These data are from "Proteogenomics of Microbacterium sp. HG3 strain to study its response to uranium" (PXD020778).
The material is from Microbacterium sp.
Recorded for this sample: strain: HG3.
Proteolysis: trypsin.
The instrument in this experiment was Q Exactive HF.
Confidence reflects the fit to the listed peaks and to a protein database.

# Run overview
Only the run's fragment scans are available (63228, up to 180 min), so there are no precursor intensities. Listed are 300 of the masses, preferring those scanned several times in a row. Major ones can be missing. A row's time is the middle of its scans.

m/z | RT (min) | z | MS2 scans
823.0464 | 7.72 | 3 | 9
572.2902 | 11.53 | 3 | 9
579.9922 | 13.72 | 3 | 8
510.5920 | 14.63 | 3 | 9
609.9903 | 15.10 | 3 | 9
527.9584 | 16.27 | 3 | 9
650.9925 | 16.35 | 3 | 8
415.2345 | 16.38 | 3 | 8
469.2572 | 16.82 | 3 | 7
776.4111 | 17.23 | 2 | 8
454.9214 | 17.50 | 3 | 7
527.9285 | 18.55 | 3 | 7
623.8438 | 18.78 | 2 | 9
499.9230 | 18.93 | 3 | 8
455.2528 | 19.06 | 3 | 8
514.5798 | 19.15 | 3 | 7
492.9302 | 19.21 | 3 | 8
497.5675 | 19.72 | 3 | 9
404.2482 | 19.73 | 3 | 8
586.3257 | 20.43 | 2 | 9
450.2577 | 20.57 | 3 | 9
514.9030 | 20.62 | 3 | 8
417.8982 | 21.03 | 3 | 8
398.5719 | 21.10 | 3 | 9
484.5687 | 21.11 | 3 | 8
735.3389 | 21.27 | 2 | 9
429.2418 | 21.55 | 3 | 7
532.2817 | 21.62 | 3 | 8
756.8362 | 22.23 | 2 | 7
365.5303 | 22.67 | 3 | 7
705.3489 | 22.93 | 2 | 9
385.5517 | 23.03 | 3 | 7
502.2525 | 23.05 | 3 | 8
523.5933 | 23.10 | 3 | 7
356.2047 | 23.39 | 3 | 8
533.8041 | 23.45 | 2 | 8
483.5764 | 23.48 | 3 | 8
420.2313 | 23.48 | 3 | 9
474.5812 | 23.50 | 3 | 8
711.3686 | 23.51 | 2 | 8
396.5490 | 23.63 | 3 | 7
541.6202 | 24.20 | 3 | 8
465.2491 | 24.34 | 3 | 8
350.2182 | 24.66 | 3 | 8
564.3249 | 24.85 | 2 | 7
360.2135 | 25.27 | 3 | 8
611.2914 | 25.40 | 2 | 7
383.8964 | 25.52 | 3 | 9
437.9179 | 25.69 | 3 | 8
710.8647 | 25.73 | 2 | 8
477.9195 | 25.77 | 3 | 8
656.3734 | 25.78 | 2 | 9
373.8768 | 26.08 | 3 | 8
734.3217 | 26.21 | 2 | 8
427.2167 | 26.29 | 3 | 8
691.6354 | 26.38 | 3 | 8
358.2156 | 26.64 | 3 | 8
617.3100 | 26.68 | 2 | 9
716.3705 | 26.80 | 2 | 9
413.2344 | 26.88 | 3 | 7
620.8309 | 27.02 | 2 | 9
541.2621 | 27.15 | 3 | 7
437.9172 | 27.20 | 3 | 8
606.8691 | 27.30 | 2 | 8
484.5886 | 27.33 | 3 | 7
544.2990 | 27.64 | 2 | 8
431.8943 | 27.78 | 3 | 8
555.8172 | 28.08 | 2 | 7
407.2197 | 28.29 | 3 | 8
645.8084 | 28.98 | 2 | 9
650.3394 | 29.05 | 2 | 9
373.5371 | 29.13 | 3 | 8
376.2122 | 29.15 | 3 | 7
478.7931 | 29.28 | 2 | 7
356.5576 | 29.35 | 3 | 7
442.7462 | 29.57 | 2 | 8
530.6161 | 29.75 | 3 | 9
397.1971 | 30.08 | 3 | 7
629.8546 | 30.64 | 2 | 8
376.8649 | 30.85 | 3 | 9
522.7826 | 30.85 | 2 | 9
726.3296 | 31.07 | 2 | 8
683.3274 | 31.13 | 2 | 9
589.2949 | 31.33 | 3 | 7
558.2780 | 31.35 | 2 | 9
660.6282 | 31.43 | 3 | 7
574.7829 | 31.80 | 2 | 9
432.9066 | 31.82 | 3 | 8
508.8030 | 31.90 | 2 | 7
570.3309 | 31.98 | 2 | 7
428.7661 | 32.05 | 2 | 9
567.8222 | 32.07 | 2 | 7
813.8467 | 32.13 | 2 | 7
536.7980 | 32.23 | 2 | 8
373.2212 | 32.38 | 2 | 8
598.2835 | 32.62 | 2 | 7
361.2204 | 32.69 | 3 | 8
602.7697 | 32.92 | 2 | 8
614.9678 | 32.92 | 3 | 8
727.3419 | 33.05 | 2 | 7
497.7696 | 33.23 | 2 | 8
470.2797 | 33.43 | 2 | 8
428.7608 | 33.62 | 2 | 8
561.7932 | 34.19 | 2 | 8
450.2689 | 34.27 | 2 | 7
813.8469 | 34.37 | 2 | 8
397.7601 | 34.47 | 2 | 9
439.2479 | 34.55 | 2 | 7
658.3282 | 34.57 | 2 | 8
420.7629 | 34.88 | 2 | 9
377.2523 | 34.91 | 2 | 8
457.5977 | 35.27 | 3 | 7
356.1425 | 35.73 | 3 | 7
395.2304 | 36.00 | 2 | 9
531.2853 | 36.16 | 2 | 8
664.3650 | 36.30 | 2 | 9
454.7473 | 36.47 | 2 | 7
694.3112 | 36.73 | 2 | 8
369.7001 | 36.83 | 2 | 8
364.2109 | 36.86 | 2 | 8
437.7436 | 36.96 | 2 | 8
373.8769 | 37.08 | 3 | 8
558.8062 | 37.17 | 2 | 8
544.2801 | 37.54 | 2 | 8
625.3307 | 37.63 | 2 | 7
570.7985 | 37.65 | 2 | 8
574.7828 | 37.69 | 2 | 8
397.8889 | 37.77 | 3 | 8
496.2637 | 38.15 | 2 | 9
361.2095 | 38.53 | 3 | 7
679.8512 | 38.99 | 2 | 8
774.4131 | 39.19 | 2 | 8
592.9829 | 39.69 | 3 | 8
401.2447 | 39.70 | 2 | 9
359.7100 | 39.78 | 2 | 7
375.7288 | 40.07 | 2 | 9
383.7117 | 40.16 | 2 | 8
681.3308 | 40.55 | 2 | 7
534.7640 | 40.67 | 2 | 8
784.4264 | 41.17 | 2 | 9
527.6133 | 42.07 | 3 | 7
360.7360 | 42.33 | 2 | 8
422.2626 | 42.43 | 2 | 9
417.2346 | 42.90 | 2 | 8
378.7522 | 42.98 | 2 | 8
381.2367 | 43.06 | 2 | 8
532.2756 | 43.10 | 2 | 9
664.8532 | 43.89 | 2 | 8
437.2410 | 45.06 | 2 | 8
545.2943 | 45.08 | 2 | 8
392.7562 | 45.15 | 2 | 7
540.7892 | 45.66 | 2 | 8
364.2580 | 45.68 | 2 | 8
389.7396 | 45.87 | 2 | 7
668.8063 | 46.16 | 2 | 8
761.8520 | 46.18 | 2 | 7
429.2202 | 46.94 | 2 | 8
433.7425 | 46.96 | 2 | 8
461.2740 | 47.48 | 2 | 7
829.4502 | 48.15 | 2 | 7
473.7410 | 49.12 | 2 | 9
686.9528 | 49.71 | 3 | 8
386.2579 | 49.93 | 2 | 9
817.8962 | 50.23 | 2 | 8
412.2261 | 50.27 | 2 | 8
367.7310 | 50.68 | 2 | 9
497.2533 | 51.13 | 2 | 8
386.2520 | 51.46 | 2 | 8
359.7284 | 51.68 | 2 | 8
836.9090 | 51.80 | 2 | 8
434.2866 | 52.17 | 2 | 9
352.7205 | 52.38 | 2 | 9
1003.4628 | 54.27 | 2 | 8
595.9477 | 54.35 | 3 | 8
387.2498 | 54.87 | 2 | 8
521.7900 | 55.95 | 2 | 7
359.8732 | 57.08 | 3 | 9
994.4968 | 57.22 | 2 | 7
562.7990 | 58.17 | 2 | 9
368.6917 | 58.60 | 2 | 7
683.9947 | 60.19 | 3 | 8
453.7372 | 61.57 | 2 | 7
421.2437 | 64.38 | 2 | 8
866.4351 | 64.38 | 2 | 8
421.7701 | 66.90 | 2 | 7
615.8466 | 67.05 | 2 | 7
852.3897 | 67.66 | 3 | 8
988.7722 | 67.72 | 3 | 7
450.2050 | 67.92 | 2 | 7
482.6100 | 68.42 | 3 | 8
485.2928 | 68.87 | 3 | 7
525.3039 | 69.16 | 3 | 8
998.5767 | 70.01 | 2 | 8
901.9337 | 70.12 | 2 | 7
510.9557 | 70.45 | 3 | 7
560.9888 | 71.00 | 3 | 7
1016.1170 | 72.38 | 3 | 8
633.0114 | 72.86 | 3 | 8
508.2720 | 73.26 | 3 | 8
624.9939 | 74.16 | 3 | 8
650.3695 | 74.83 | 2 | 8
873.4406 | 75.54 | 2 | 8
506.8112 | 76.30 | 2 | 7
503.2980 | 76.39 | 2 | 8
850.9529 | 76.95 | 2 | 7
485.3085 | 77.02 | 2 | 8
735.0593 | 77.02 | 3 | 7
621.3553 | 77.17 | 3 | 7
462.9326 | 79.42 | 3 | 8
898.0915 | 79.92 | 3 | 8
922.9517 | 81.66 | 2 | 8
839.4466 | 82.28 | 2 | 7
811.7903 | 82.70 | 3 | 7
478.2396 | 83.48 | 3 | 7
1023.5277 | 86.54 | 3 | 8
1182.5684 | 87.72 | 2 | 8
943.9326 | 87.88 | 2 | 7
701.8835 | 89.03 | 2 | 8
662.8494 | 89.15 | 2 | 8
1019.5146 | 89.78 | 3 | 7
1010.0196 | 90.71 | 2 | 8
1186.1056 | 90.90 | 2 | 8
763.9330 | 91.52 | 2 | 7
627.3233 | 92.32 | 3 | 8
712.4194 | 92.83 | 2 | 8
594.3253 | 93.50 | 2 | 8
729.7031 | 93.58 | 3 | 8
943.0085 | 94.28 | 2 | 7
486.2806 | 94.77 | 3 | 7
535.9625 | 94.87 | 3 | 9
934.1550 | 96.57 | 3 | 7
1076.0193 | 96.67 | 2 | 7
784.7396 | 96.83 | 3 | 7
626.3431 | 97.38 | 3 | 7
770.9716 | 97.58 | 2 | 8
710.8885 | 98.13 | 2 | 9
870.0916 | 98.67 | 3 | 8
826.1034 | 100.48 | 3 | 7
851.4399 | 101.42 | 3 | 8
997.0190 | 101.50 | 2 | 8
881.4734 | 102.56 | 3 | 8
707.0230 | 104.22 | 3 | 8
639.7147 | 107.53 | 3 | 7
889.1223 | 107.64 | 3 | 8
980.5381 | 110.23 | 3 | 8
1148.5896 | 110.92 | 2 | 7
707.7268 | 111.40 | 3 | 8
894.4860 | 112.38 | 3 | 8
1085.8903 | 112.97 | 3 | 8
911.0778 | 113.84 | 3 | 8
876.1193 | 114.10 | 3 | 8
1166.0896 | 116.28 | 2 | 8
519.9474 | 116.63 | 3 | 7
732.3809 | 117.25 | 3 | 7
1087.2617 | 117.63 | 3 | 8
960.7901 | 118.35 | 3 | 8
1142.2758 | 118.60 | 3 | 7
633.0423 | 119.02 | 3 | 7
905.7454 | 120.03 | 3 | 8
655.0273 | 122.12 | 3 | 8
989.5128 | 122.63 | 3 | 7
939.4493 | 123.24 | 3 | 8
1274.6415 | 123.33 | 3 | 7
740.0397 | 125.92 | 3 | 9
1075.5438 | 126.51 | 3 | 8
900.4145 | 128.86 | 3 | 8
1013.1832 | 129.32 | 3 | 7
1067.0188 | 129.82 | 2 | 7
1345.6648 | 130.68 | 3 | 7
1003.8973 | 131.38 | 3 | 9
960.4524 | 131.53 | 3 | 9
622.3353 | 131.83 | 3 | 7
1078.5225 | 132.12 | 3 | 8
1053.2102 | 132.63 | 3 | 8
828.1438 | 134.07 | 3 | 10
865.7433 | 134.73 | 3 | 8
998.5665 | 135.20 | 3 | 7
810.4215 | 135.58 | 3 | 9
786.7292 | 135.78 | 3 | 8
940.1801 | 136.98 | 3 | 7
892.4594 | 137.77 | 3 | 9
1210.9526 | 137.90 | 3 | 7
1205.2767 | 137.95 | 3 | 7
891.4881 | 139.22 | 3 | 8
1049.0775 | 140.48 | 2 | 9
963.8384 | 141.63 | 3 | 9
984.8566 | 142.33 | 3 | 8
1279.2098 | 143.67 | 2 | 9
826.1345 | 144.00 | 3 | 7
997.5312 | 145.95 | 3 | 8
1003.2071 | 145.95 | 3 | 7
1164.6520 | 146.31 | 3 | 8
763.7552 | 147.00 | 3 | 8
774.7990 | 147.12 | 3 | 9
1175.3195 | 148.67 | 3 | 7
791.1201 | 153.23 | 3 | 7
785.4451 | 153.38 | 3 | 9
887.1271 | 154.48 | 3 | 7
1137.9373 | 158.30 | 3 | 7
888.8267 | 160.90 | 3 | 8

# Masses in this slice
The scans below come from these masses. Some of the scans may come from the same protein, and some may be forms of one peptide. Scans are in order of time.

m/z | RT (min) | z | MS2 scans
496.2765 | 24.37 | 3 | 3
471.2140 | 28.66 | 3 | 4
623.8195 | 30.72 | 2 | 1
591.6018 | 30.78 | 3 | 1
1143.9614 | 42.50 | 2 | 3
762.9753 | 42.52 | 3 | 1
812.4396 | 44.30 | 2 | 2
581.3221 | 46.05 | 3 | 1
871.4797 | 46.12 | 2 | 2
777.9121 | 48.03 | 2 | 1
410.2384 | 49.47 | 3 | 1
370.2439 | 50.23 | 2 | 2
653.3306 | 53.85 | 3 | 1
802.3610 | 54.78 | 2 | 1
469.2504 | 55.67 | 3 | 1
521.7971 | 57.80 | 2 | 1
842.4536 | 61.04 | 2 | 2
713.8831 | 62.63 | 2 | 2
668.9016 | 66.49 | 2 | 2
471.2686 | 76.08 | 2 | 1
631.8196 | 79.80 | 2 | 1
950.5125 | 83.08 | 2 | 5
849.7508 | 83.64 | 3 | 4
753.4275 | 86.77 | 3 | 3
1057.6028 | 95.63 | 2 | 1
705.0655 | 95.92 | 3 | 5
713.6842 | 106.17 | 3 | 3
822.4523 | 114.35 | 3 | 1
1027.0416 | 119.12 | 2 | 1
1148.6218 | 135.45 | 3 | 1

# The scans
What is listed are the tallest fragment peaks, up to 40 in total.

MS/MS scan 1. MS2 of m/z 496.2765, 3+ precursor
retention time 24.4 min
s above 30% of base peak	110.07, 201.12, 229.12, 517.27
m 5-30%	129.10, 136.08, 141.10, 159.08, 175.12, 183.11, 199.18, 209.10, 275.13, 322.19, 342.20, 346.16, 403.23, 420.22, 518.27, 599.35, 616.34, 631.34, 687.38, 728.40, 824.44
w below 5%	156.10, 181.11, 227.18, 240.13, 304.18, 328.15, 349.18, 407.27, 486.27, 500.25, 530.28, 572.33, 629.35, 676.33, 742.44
Putative peptide: DLILAHHAVPASSR
P(correct): 99%
Other candidates: none
Protein: NAD(P)/FAD-dependent oxidoreductase (NMQ05_05430, A0ACD4B9I0, Microbacterium maritypicum)
What each peak is: {"immonium H": 110.07, "internal AS": 159.08, "y1": 175.12, "internal AH-CO": 181.11, "internal LI-CO": 199.18, "a2": 201.12, "internal AH": 209.10, "internal LI": 227.18, "b2": 229.12, "internal HH": 275.13, "internal LAH": 322.19, "b3": 342.20, "internal AHH": 346.16, "y3": 349.18, "y4": 420.22, "y5-NH3": 500.25, "y5": 517.27, "y6": 616.34, "y7": 687.38, "y8": 824.44}
Likely also present: LRDTIEKLDVER, 3+, precursor 496.28. Ions: y3 403.23, b4 486.27, b5 599.35, y5 631.34, b6 728.40

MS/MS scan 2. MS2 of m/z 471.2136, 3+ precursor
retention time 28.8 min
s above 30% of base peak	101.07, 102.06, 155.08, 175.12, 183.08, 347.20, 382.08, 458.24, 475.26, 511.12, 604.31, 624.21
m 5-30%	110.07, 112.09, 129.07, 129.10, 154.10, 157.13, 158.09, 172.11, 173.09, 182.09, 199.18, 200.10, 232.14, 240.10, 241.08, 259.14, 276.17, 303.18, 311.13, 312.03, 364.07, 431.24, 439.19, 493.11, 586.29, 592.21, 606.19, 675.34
Putative peptide: unidentified

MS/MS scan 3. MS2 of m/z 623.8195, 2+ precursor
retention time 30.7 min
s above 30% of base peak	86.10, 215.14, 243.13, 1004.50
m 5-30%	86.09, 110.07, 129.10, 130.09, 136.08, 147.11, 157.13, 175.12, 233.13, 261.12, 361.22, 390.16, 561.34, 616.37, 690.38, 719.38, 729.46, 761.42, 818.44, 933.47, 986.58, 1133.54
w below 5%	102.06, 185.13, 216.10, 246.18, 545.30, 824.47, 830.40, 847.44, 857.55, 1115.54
Putative peptide: IEAN(deam)GAESISVR
P(correct): 99%
Other candidates: none
Protein: Homoserine dehydrogenase (F6W70_06435, A0AAD3ZZJ3, Microbacterium maritypicum)
What each peak is: {"immonium L/I": 86.10, "immonium E": 102.06, "y1": 175.12, "a2": 215.14, "b2": 243.13, "y3": 361.22, "y5": 561.34, "y6": 690.38, "y7": 761.42, "y8": 818.44, "y9": 933.47, "y10": 1004.50, "y11-H2O": 1115.54, "y11": 1133.54}

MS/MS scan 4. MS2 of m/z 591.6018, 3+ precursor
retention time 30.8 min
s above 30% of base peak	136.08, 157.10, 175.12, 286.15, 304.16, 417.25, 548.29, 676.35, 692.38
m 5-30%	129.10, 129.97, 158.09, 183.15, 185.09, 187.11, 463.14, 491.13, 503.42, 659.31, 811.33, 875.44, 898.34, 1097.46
Putative peptide: SPDDRPDDAQQMLER
P(correct): 99%
Other candidates: none
Protein: non-specific serine/threonine protein kinase (MLI01_10980, A0A4Y4B8J4, Microbacterium maritypicum)
What each peak is: {"a2": 157.10, "y1-NH3": 158.09, "y1": 175.12, "b2": 185.09, "y2-H2O": 286.15, "y2": 304.16, "y3": 417.25, "y4": 548.29, "y5-NH3": 659.31, "y5": 676.35, "y7": 875.44, "b10": 1097.46}

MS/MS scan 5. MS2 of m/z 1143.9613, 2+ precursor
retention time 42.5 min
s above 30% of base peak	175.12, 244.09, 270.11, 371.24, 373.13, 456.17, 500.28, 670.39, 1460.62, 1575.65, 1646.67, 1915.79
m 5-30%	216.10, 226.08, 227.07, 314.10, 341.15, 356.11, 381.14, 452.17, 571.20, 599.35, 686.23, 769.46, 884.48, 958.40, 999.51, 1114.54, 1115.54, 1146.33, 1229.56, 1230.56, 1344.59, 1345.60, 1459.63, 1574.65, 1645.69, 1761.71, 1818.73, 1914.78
Putative peptide: NEEPGDADDDDDDDVAVEPVR
P(correct): 99%
Other candidates: none
What each peak is: {"y1": 175.12, "a2": 216.10, "b2-H2O": 226.08, "b2-NH3": 227.07, "b2": 244.09, "internal PGD": 270.11, "internal PGDA": 341.15, "b3-NH3": 356.11, "y3": 371.24, "b3": 373.13, "b4-H2O": 452.17, "internal PGDAD": 456.17, "y4": 500.28, "internal PGDADD": 571.20, "y5": 599.35, "y6": 670.39, "y7": 769.46, "y8": 884.48, "y9": 999.51, "y10": 1114.54, "y10+i": 1115.54, "y11": 1229.56, "y11+i": 1230.56, "y12": 1344.59, "y12+i": 1345.60, "y13": 1459.63, "y13+i": 1460.62, "y14": 1574.65, "y15": 1645.69, "y18": 1914.78}

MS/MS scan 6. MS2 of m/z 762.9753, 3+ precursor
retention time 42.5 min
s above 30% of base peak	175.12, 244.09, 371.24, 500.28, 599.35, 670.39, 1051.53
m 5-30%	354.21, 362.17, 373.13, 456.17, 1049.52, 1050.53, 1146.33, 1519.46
Same neutral mass as scan 5, in a different charge state and at about the same time. Recurring here: that scan's b2, b3, y1, y3, y4, y5 and y6.
Putative peptide: NEEPGDADDDDDDDVAVEPVR
P(correct): 90%
Other candidates: none
What each peak is: {"y1": 175.12, "b2": 244.09, "y3": 371.24, "b3": 373.13, "internal PGDAD": 456.17, "y4": 500.28, "y5": 599.35, "y6": 670.39}

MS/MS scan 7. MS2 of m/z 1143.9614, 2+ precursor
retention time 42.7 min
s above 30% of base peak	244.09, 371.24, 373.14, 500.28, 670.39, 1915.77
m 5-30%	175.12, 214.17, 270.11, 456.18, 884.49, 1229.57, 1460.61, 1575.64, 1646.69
The same precursor as scan 5 and at about the same time. The peaks in common include scan 5's b2, b3, y1, y3, y4, y6, y8 and y11.
Putative peptide: NEEPGDADDDDDDDVAVEPVR
P(correct): 90%
Other candidates: none
What each peak is: {"y1": 175.12, "b2": 244.09, "internal PGD": 270.11, "y3": 371.24, "b3": 373.14, "y4": 500.28, "y6": 670.39, "y8": 884.49, "y11": 1229.57}

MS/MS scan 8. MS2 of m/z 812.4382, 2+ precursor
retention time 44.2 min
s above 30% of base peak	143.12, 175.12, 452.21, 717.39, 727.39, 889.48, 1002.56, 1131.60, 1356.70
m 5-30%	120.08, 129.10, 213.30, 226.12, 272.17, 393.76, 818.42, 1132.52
Putative peptide: GIPPQELATSTGTVPR
P(correct): 99%
Other candidates: none
Protein: ABC transporter permease (PWF71_05520, A0AAJ5VD76, Microbacterium maritypicum)
What each peak is: {"a2": 143.12, "y1": 175.12, "internal PQ": 226.12, "y2": 272.17, "internal PPQE": 452.21, "y7": 717.39, "y14^2": 727.39, "y8": 818.42, "y9": 889.48, "y10": 1002.56, "y11": 1131.60, "y13": 1356.70}

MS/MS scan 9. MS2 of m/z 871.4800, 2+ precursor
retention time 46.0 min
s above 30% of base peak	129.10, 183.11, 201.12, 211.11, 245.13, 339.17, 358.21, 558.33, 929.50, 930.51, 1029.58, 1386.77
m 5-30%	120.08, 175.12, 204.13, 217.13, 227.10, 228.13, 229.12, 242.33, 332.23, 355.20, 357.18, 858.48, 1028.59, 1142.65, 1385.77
Putative peptide: EVQPFLVANSVPEKGK
P(correct): 99%
Other candidates: none
What each peak is: {"immonium F": 120.08, "y1-H2O": 129.10, "a2": 201.12, "y2": 204.13, "b2-H2O": 211.11, "internal PF-CO": 217.13, "internal PE": 227.10, "internal VQ": 228.13, "b2": 229.12, "internal PF": 245.13, "y3": 332.23, "b3-H2O": 339.17, "internal PEK": 355.20, "b3": 357.18, "internal PFL": 358.21, "y5": 558.33, "y9": 929.50, "y9+i": 930.51, "y10": 1028.59, "y13": 1385.77}

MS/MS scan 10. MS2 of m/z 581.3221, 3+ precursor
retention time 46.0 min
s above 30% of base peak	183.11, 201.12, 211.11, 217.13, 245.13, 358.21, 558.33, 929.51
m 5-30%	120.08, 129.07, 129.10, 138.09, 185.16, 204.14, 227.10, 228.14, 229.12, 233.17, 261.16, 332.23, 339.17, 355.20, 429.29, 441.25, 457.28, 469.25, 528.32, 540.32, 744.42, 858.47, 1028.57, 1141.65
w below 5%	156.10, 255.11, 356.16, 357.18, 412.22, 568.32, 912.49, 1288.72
Same neutral mass as scan 9, in a different charge state and at about the same time. Shared peaks include that scan's b2, b3, y2, y3, y5, y9 and y10.
Putative peptide: EVQPFLVANSVPEKGK
P(correct): 99%
Other candidates: none
What each peak is: {"immonium F": 120.08, "y1-H2O": 129.10, "a2": 201.12, "y2": 204.14, "b2-H2O": 211.11, "internal PF-CO": 217.13, "internal PE": 227.10, "internal VQ": 228.14, "b2": 229.12, "internal FL-CO": 233.17, "internal PF": 245.13, "internal FL": 261.16, "y3": 332.23, "b3-H2O": 339.17, "internal PEK": 355.20, "b3": 357.18, "internal PFL": 358.21, "internal PEKG": 412.22, "internal PFLV": 457.28, "internal PFLVA": 528.32, "y5-H2O": 540.32, "y5": 558.33, "y7": 744.42, "y8": 858.47, "y9-NH3": 912.49, "y9": 929.51, "y10": 1028.57, "y11": 1141.65, "y12": 1288.72}

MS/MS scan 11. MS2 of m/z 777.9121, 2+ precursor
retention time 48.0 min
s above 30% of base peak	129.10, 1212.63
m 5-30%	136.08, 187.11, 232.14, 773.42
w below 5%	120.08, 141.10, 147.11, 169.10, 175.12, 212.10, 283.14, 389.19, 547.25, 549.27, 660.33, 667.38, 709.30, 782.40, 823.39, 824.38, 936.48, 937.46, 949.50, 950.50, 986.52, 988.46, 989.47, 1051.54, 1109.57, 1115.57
Putative peptide: DVKPENVLLAEDGR
P(correct): 99%
Other candidates: none
Protein: non-specific serine/threonine protein kinase (MLI01_10980, A0A4Y4B8J4, Microbacterium maritypicum)
What each peak is: {"y1": 175.12, "a2": 187.11, "y2": 232.14, "y5": 547.25, "y6": 660.33, "y7": 773.42, "b7": 782.40, "y9": 986.52, "y10": 1115.57, "y11": 1212.63}

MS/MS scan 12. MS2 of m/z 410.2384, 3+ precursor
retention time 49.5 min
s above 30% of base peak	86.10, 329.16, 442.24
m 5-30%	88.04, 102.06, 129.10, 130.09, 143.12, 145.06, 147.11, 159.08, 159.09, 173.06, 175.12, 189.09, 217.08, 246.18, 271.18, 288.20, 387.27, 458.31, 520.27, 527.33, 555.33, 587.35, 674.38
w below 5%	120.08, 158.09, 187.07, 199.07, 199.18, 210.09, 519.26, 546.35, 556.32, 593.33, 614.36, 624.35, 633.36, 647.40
Putative peptide: RGDLLSEAVLR
P(correct): 99%
Other candidates: none
What each peak is: {"immonium L/I": 86.10, "immonium D": 88.04, "immonium E": 102.06, "internal GD-CO": 145.06, "y1-NH3": 158.09, "internal GD": 173.06, "y1": 175.12, "internal SE-CO": 189.09, "internal SE-H2O": 199.07, "internal SE": 217.08, "y2-NH3": 271.18, "y2": 288.20, "b3": 329.16, "y3": 387.27, "b4": 442.24, "y4": 458.31, "a5": 527.33, "b5": 555.33, "y5": 587.35, "b6-H2O": 624.35, "y6": 674.38}

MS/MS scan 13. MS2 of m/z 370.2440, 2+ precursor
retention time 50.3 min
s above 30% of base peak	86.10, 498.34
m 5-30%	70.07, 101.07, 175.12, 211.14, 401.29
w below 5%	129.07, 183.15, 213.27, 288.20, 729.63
Putative peptide: GAIPIIR
P(correct): 85%
Other candidates: GALPLLR, probability 10%
Leucine and isoleucine cannot be told apart here.
Protein: Homoserine dehydrogenase (F6W70_06435, A0AAD3ZZJ3, Microbacterium maritypicum)
What each peak is, taking the likeliest candidate: {"immonium P": 70.07, "immonium L/I": 86.10, "a2": 101.07, "b2": 129.07, "y1": 175.12, "internal IP-CO": 183.15, "internal IP": 211.14, "y2": 288.20, "y3": 401.29, "y4": 498.34}

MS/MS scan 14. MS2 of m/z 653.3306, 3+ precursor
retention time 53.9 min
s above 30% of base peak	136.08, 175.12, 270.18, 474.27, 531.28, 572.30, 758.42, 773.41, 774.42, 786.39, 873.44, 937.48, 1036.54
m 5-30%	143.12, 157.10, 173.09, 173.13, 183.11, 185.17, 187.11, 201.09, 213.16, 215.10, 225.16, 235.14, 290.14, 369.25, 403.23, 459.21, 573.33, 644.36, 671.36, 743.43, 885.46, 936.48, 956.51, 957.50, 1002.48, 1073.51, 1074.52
Putative peptide: RAAC(cam)IVDVAEDGQVAIDR
P(correct): 99%
Other candidates: none
What each peak is: {"internal AE-CO": 173.09, "y1": 175.12, "internal IV-CO": 185.17, "internal VD-CO": 187.11, "internal AE": 201.09, "internal IV": 213.16, "internal VD": 215.10, "y2": 290.14, "y3": 403.23, "b4": 459.21, "y4": 474.27, "b5": 572.30, "y5": 573.33, "b6": 671.36, "y7": 758.42, "b7": 786.39, "y8": 873.44, "b8": 885.46, "b9": 956.51, "y9": 1002.48, "y10": 1073.51}
Likely also present: GVIVYPEGTLTR, 2+, precursor 652.86. Ions: b2 157.10, b3 270.18, b4 369.25, y7 773.41, y8 936.48

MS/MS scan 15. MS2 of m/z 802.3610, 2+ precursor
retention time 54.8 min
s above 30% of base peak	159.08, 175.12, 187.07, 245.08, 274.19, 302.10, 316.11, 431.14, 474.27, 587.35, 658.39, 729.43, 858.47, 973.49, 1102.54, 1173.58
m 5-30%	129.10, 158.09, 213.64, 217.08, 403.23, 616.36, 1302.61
Putative peptide: DADEAEDEAALAEVR
P(correct): 99%
Other candidates: none
What each peak is: {"y1-NH3": 158.09, "a2": 159.08, "y1": 175.12, "b2": 187.07, "internal DE-CO": 217.08, "internal DE": 245.08, "y2": 274.19, "b3": 302.10, "internal ADE": 316.11, "y3": 403.23, "b4": 431.14, "y4": 474.27, "y5": 587.35, "y6": 658.39, "y7": 729.43, "y8": 858.47, "y9": 973.49, "y10": 1102.54, "y11": 1173.58, "y12": 1302.61}

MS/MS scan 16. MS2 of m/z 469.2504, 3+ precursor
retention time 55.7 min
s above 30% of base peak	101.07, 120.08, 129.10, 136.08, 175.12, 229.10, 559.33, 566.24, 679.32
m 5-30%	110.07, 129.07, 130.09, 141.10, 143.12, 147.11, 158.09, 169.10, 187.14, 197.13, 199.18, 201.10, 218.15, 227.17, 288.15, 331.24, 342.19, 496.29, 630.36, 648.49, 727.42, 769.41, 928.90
Putative peptide: MRYDIPAPMLAK
P(correct): 99%
Other candidates: none
What each peak is: {"y1-H2O": 129.10, "y1-NH3": 130.09, "immonium Y": 136.08, "internal PA-CO": 141.10, "y1": 147.11, "internal PA": 169.10, "internal PM-CO": 201.10, "y2": 218.15, "internal PM": 229.10, "b2": 288.15, "y3": 331.24, "internal PML": 342.19, "y5": 559.33, "b4": 566.24, "y6": 630.36, "b5": 679.32, "y7": 727.42}

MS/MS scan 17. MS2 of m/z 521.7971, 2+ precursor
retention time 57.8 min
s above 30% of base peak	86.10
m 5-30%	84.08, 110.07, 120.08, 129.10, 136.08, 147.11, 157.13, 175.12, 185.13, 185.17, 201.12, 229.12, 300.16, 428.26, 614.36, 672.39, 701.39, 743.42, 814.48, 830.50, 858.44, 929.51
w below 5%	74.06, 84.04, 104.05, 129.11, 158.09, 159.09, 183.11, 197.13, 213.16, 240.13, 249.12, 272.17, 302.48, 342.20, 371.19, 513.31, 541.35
Putative peptide: LDLSTLQPR
P(correct): 99%
Other candidates: none
What each peak is: {"immonium T": 74.06, "immonium Q-NH3": 84.04, "immonium L/I": 86.10, "y1-NH3": 158.09, "y1": 175.12, "a2": 201.12, "b2": 229.12, "y2": 272.17, "b3": 342.20, "y4": 513.31, "y5": 614.36, "y6": 701.39, "y7": 814.48, "y8": 929.51}
Likely also present: AIDAMIPVGR, 2+, precursor 521.79. Ions: b2 185.13, b3 300.16, b4 371.19, y4 428.26, y5 541.35, y6 672.39, y7 743.42, y8 858.44

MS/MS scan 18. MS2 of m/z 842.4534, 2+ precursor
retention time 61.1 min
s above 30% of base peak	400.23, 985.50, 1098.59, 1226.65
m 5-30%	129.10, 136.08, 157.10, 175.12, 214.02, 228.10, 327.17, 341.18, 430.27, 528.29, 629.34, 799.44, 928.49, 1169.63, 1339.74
Putative peptide: VGSTLGALGEGLTQPQR
P(correct): 99%
Other candidates: none
What each peak is: {"a2": 129.10, "b2": 157.10, "y1": 175.12, "b4-H2O": 327.17, "y3": 400.23, "y4": 528.29, "y5": 629.34, "y7": 799.44, "y8": 928.49, "y9": 985.50, "y10": 1098.59, "y11": 1169.63, "y12": 1226.65, "y13": 1339.74}

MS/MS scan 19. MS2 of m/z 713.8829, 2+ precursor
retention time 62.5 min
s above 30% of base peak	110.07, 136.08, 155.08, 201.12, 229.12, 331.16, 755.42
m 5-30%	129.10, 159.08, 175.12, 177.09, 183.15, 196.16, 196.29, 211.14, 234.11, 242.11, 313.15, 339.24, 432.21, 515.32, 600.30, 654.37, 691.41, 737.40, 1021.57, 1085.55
Putative peptide: DLIPLKM(ox)PATPGSA
P(correct): 99%
Other candidates: none
Protein: DUF3710 domain-containing protein (F6W70_08860, A0AAD3X549, Microbacterium maritypicum)
What each peak is: {"internal PG": 155.08, "y2-H2O": 159.08, "y2": 177.09, "internal IP-CO": 183.15, "a2": 201.12, "internal IP": 211.14, "b2": 229.12, "y3": 234.11, "internal PGS": 242.11, "y4-H2O": 313.15, "y4": 331.16, "internal PLK": 339.24, "y5": 432.21, "y7": 600.30, "internal PLKM(ox)PA": 654.37, "y11-CH4SO": 1021.57, "y11": 1085.55}

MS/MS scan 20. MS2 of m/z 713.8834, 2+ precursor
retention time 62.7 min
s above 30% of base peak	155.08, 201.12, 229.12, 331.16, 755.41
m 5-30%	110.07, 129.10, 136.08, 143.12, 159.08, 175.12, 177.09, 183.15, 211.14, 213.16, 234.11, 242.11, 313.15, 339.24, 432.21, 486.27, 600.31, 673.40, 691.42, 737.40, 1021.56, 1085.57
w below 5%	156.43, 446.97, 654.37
The same precursor as scan 19 and at about the same time. Shared peaks include scan 19's b2, y2, y3, y4, y5 and y11.
Putative peptide: DLIPLKM(ox)PATPGSA
P(correct): 99%
Other candidates: none
Protein: DUF3710 domain-containing protein (F6W70_08860, A0AAD3X549, Microbacterium maritypicum)
What each peak is: {"internal PG": 155.08, "y2-H2O": 159.08, "y2": 177.09, "internal IP-CO": 183.15, "a2": 201.12, "internal IP": 211.14, "b2": 229.12, "y3": 234.11, "internal PGS": 242.11, "y4-H2O": 313.15, "y4": 331.16, "internal PLK": 339.24, "y5": 432.21, "internal PLKM(ox)": 486.27, "y11": 1085.57}

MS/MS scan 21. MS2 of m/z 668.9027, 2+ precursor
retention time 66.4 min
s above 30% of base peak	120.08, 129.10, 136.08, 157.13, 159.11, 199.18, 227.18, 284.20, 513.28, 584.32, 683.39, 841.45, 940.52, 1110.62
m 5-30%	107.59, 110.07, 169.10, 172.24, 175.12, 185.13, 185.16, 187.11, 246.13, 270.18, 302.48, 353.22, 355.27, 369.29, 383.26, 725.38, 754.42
Putative peptide: LIGLVSAVAPPSGR
P(correct): 99%
Other candidates: none
What each peak is: {"internal VS-CO": 159.11, "internal AP": 169.10, "y1": 175.12, "internal VS": 187.11, "a2": 199.18, "b2": 227.18, "internal GLV": 270.18, "b3": 284.20, "internal IGLV": 383.26, "y5": 513.28, "y6": 584.32, "y7": 683.39, "y8": 754.42, "y9": 841.45, "y10": 940.52, "y12": 1110.62}

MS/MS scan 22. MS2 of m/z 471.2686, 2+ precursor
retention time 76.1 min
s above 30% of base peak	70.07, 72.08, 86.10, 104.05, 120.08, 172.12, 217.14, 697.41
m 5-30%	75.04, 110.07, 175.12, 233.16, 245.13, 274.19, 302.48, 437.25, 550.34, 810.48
Putative peptide: MLFLYVR
P(correct): 99%
Other candidates: none
Protein: ABC transporter substrate-binding protein (F6W70_11715, A0AAD3X246, Microbacterium maritypicum)
What each peak is: {"immonium V": 72.08, "immonium L/I": 86.10, "immonium M": 104.05, "immonium F": 120.08, "y1": 175.12, "a2": 217.14, "b2": 245.13, "y2": 274.19, "y3": 437.25, "y4": 550.34, "y5": 697.41, "y6": 810.48}

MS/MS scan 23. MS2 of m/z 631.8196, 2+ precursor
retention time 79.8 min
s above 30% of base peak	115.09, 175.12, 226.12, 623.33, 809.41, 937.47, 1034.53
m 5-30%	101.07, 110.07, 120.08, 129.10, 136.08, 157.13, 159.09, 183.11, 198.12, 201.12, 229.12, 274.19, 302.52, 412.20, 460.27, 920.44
Putative peptide: IDPQWYWVR
P(correct): 80%
Other candidates: LDPQWYWVR, probability 15%
Leucine and isoleucine cannot be told apart here.
Protein: O-antigen ligase family protein (PWF71_10670, A0AAJ5SLD3, Microbacterium maritypicum)
What each peak is, taking the likeliest candidate: {"immonium Q": 101.07, "immonium Y": 136.08, "immonium W": 159.09, "y1": 175.12, "internal PQ-CO": 198.12, "a2": 201.12, "internal PQ": 226.12, "b2": 229.12, "y2": 274.19, "internal PQW": 412.20, "y3": 460.27, "y4": 623.33, "y5": 809.41, "y6-NH3": 920.44, "y6": 937.47, "y7": 1034.53}

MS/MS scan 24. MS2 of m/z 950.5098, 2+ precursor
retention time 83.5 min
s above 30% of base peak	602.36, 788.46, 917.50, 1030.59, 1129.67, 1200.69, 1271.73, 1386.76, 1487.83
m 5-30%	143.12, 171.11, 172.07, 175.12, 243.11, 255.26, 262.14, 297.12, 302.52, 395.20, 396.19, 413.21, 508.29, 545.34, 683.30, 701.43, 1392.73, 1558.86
Putative peptide: AVGNATDAAVLESVGGTVLR
P(correct): 99%
Other candidates: none
What each peak is: {"a2": 143.12, "b2": 171.11, "internal GN": 172.07, "y1": 175.12, "internal GNA": 243.11, "b5-H2O": 395.20, "b5-NH3": 396.19, "b5": 413.21, "y5": 545.34, "y6": 602.36, "b8-NH3": 683.30, "y7": 701.43, "y8": 788.46, "y9": 917.50, "y10": 1030.59, "y11": 1129.67, "y12": 1200.69, "y13": 1271.73, "y14": 1386.76, "y15": 1487.83, "y16": 1558.86}

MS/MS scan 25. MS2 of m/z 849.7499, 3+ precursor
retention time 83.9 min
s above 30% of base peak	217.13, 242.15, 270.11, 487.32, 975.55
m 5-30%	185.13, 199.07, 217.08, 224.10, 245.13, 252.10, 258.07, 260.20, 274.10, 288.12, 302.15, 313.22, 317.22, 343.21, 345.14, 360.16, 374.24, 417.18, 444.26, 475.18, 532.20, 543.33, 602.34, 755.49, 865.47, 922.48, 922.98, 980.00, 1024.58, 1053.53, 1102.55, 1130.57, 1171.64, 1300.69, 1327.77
Putative peptide: ATDGPFDDSEANPVRPYIDLGGIK
P(correct): 99%
Other candidates: none
Protein: DUF3710 domain-containing protein (F6W70_08860, A0AAD3X549, Microbacterium maritypicum)
What each peak is: {"internal TD-H2O": 199.07, "internal TD": 217.08, "internal PF-CO": 217.13, "internal PF": 245.13, "y2": 260.20, "b3-H2O": 270.11, "internal TDG": 274.10, "b3": 288.12, "internal GPF": 302.15, "y3": 317.22, "b4": 345.14, "internal PFD": 360.16, "y4": 374.24, "internal DGPF": 417.18, "internal PFDD": 475.18, "y5": 487.32, "y6": 602.34, "y17^2": 922.48, "y17^2+i": 922.98, "y9": 975.55, "y18^2": 980.00, "y19^2": 1053.53, "y21^2": 1130.57, "y12": 1327.77}
Likely also present: ALGVGIEEVDAGHEFGPDLVVTPAR, 3+, precursor 850.11. Ions: b2 185.13, b3 242.15, y3 343.21, y4 444.26, y5 543.33, y10 1024.58, y11 1171.64, y12 1300.69

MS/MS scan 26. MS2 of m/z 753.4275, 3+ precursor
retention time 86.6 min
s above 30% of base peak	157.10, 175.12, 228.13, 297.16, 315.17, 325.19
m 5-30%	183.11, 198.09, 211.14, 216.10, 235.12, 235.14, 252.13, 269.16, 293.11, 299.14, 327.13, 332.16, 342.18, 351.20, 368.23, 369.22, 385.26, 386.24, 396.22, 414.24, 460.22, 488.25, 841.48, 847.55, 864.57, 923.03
Putative peptide: VGASVYYEAAAAGAIPIIRPLR
P(correct): 90%
Other candidates: none
Protein: Homoserine dehydrogenase (F6W70_06435, A0AAD3ZZJ3, Microbacterium maritypicum)
What each peak is: {"b2": 157.10, "y1": 175.12, "internal GAS-H2O": 198.09, "internal IP": 211.14, "internal GAS": 216.10, "b3": 228.13, "internal YE": 293.11, "b4-H2O": 297.16, "internal YY-CO": 299.14, "b4": 315.17, "internal YY": 327.13, "y3-NH3": 368.23, "y3": 385.26, "a5": 386.24, "b5-H2O": 396.22, "b5": 414.24, "y16^2": 841.48, "y7-NH3": 847.55, "y7": 864.57, "y17^2": 923.03}

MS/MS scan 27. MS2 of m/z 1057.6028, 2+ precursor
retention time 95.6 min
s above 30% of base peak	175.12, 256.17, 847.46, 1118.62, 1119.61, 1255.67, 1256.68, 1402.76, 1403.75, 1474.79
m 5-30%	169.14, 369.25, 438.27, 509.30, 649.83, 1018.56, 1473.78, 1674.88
Putative peptide: AAILASLAFHTAVPLEAVYR isolated at M+1
P(correct): 90%
Other candidates: none
Protein: Homoserine dehydrogenase (F6W70_06435, A0AAD3ZZJ3, Microbacterium maritypicum)
What each peak is: {"y1": 175.12, "b3": 256.17, "b4": 369.25, "b6-H2O": 509.30, "y7": 847.46, "y10": 1118.62, "y10+i": 1119.61, "y11": 1255.67, "y11+i": 1256.68, "y12": 1402.76, "y13": 1473.78, "y13+i": 1474.79}

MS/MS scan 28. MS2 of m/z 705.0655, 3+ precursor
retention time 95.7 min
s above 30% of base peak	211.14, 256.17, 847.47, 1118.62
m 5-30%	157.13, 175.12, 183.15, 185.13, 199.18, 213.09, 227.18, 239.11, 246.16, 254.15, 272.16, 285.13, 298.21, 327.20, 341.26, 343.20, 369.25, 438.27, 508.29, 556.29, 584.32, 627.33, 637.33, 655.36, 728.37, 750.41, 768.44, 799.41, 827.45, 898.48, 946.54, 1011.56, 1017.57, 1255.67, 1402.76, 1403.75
Putative peptide: AAILASLAFHTAVPLEAVYR
P(correct): 98%
Other candidates: none
Protein: Homoserine dehydrogenase (F6W70_06435, A0AAD3ZZJ3, Microbacterium maritypicum)
What each peak is: {"internal AI-CO": 157.13, "y1": 175.12, "internal PL-CO": 183.15, "internal AI": 185.13, "internal IL-CO": 199.18, "internal PL": 211.14, "internal IL": 227.18, "internal HT": 239.11, "internal LAS-H2O": 254.15, "b3": 256.17, "internal LAS": 272.16, "internal FH": 285.13, "internal AIL": 298.21, "a4": 341.26, "internal ASLA": 343.20, "b4": 369.25, "y4": 508.29, "y5": 637.33, "y6": 750.41, "y7": 847.47, "y8": 946.54, "y9": 1017.57, "y10": 1118.62, "y11": 1255.67, "y12": 1402.76, "y12+i": 1403.75}

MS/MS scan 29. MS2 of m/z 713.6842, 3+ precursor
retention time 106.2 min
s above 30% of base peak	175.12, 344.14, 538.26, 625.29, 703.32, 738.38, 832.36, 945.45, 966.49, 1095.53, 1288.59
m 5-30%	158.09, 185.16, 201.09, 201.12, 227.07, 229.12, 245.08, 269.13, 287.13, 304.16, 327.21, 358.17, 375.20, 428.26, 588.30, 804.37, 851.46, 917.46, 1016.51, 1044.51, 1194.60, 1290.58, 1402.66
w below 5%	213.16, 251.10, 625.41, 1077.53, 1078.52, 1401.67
Putative peptide: RAVTC(cam)DEIVEDLLSYAER
P(correct): 99%
Other candidates: none
What each peak is: {"y1-NH3": 158.09, "y1": 175.12, "internal IV-CO": 185.16, "internal AE": 201.09, "internal VT": 201.12, "internal IV": 213.16, "internal DE-H2O": 227.07, "internal VE": 229.12, "internal DE": 245.08, "internal SY": 251.10, "y2-NH3": 287.13, "y2": 304.16, "b3": 327.21, "internal VED": 344.14, "y3": 375.20, "b4": 428.26, "y4": 538.26, "b5": 588.30, "y5": 625.29, "b6": 703.32, "y6": 738.38, "a7": 804.37, "b7": 832.36, "y7": 851.46, "a8": 917.46, "b8": 945.45, "y8": 966.49, "b9": 1044.51, "y9-H2O": 1077.53, "y9-NH3": 1078.52, "y9": 1095.53, "y10": 1194.60, "b11": 1288.59, "b12": 1401.67}

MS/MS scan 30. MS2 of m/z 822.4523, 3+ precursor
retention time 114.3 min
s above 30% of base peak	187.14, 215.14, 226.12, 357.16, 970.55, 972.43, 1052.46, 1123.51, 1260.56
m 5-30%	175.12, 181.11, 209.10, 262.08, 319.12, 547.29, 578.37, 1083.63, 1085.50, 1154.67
Putative peptide: ITC(cam)WADPGALLLALPTGHPVHIL
P(correct): 90%
Other candidates: none
What each peak is: {"a2": 187.14, "b2": 215.14, "internal PGA": 226.12, "internal TC(cam)": 262.08, "b3-H2O": 357.16, "y5": 578.37, "y9": 970.55, "b9": 972.43, "y10": 1083.63, "b10": 1085.50, "y11": 1154.67}

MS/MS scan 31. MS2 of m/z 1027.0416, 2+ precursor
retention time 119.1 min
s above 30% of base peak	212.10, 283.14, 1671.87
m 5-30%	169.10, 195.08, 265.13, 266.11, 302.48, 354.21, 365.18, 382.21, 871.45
Putative peptide: NPAVPEQLDELVLWATEK isolated at M+1
P(correct): 50%
Other candidates: NPAVPEQ(deam)LDELVLWATEK, probability 10%; other, probability 40%
Either deamidation, or the instrument picked a heavier isotope.
Protein: non-specific serine/threonine protein kinase (MLI01_10980, A0A4Y4B8J4, Microbacterium maritypicum), if the peptide is right
What each peak is, taking the likeliest candidate: {"internal PA": 169.10, "b2-NH3": 195.08, "b2": 212.10, "b3-H2O": 265.13, "b3-NH3": 266.11, "b3": 283.14, "a4": 354.21, "b4-NH3": 365.18, "b4": 382.21}

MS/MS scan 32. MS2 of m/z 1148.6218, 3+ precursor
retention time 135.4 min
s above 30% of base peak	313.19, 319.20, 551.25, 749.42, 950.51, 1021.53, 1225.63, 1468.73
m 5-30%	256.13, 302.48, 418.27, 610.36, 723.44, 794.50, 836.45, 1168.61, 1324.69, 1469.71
Putative peptide: AQIPSILANGGGSVVNIASILGSVGFANSPAYVTAK
P(correct): 90%
Other candidates: none
What each peak is: {"internal SPA": 256.13, "b3": 313.19, "y3": 319.20, "y4": 418.27, "b6": 610.36, "b7": 723.44, "y7": 749.42, "y8": 836.45, "y9": 950.51, "y10": 1021.53, "y11": 1168.61, "y12": 1225.63, "y13": 1324.69, "y15": 1468.73}

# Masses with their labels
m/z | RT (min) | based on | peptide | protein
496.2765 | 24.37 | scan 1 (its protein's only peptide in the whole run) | DLILAHHAVPASSR | NAD(P)/FAD-dependent oxidoreductase (A0ACD4B9I0) (rests on one peptide)
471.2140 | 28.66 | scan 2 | unassigned | -
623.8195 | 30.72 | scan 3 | IEAN(deam)GAESISVR | Homoserine dehydrogenase (A0AAD3ZZJ3)
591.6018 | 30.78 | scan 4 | SPDDRPDDAQQMLER | non-specific serine/threonine protein kinase (A0A4Y4B8J4)
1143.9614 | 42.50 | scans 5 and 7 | NEEPGDADDDDDDDVAVEPVR | -
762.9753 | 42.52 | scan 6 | NEEPGDADDDDDDDVAVEPVR | -
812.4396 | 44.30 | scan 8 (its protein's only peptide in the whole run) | GIPPQELATSTGTVPR | ABC transporter permease (A0AAJ5VD76) (rests on one peptide)
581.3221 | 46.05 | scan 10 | EVQPFLVANSVPEKGK | -
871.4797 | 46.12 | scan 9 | EVQPFLVANSVPEKGK | -
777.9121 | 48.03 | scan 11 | DVKPENVLLAEDGR | non-specific serine/threonine protein kinase (A0A4Y4B8J4)
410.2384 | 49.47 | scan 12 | RGDLLSEAVLR | -
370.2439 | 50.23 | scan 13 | GAIPIIR | Homoserine dehydrogenase (A0AAD3ZZJ3)
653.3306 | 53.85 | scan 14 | RAAC(cam)IVDVAEDGQVAIDR | -
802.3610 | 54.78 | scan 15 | DADEAEDEAALAEVR | -
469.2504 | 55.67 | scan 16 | MRYDIPAPMLAK | -
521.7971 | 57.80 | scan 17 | LDLSTLQPR | -
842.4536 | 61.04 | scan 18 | VGSTLGALGEGLTQPQR | -
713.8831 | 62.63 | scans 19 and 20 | DLIPLKM(ox)PATPGSA | DUF3710 domain-containing protein (A0AAD3X549)
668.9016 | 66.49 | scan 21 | LIGLVSAVAPPSGR | -
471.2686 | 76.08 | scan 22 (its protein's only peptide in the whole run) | MLFLYVR | ABC transporter substrate-binding protein (A0AAD3X246) (rests on one peptide)
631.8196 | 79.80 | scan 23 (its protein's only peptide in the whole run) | IDPQWYWVR (I or L uncertain) | O-antigen ligase family protein (A0AAJ5SLD3) (rests on one peptide)
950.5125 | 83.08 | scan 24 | AVGNATDAAVLESVGGTVLR | -
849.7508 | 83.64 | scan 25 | ATDGPFDDSEANPVRPYIDLGGIK | DUF3710 domain-containing protein (A0AAD3X549)
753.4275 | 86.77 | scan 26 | VGASVYYEAAAAGAIPIIRPLR | Homoserine dehydrogenase (A0AAD3ZZJ3)
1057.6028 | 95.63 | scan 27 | AAILASLAFHTAVPLEAVYR isolated at M+1 | Homoserine dehydrogenase (A0AAD3ZZJ3)
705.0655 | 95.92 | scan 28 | AAILASLAFHTAVPLEAVYR | Homoserine dehydrogenase (A0AAD3ZZJ3)
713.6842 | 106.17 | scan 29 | RAVTC(cam)DEIVEDLLSYAER | -
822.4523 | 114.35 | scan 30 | ITC(cam)WADPGALLLALPTGHPVHIL | -
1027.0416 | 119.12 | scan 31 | NPAVPEQLDELVLWATEK isolated at M+1 (only a guess) | non-specific serine/threonine protein kinase (A0A4Y4B8J4), if the peptide is right
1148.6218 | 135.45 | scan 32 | AQIPSILANGGGSVVNIASILGSVGFANSPAYVTAK | -

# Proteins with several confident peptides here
- Scans 3, 13, 26, 27 and 28: 4 peptides of Homoserine dehydrogenase (F6W70_06435, A0AAD3ZZJ3, Microbacterium maritypicum). These scans cover residues 123-144, 207-226 and 256-267 of its 434 residues.
- Scans 4 and 11: 2 peptides of non-specific serine/threonine protein kinase (MLI01_10980, A0A4Y4B8J4, Microbacterium maritypicum). These scans cover residues 142-155 and 259-273 of its 648 residues. Scan 31 may belong here too.
- Scans 19, 20 and 25: 2 peptides of DUF3710 domain-containing protein (F6W70_08860, A0AAD3X549, Microbacterium maritypicum). These scans cover residues 17-40 and 182-195 of its 195 residues.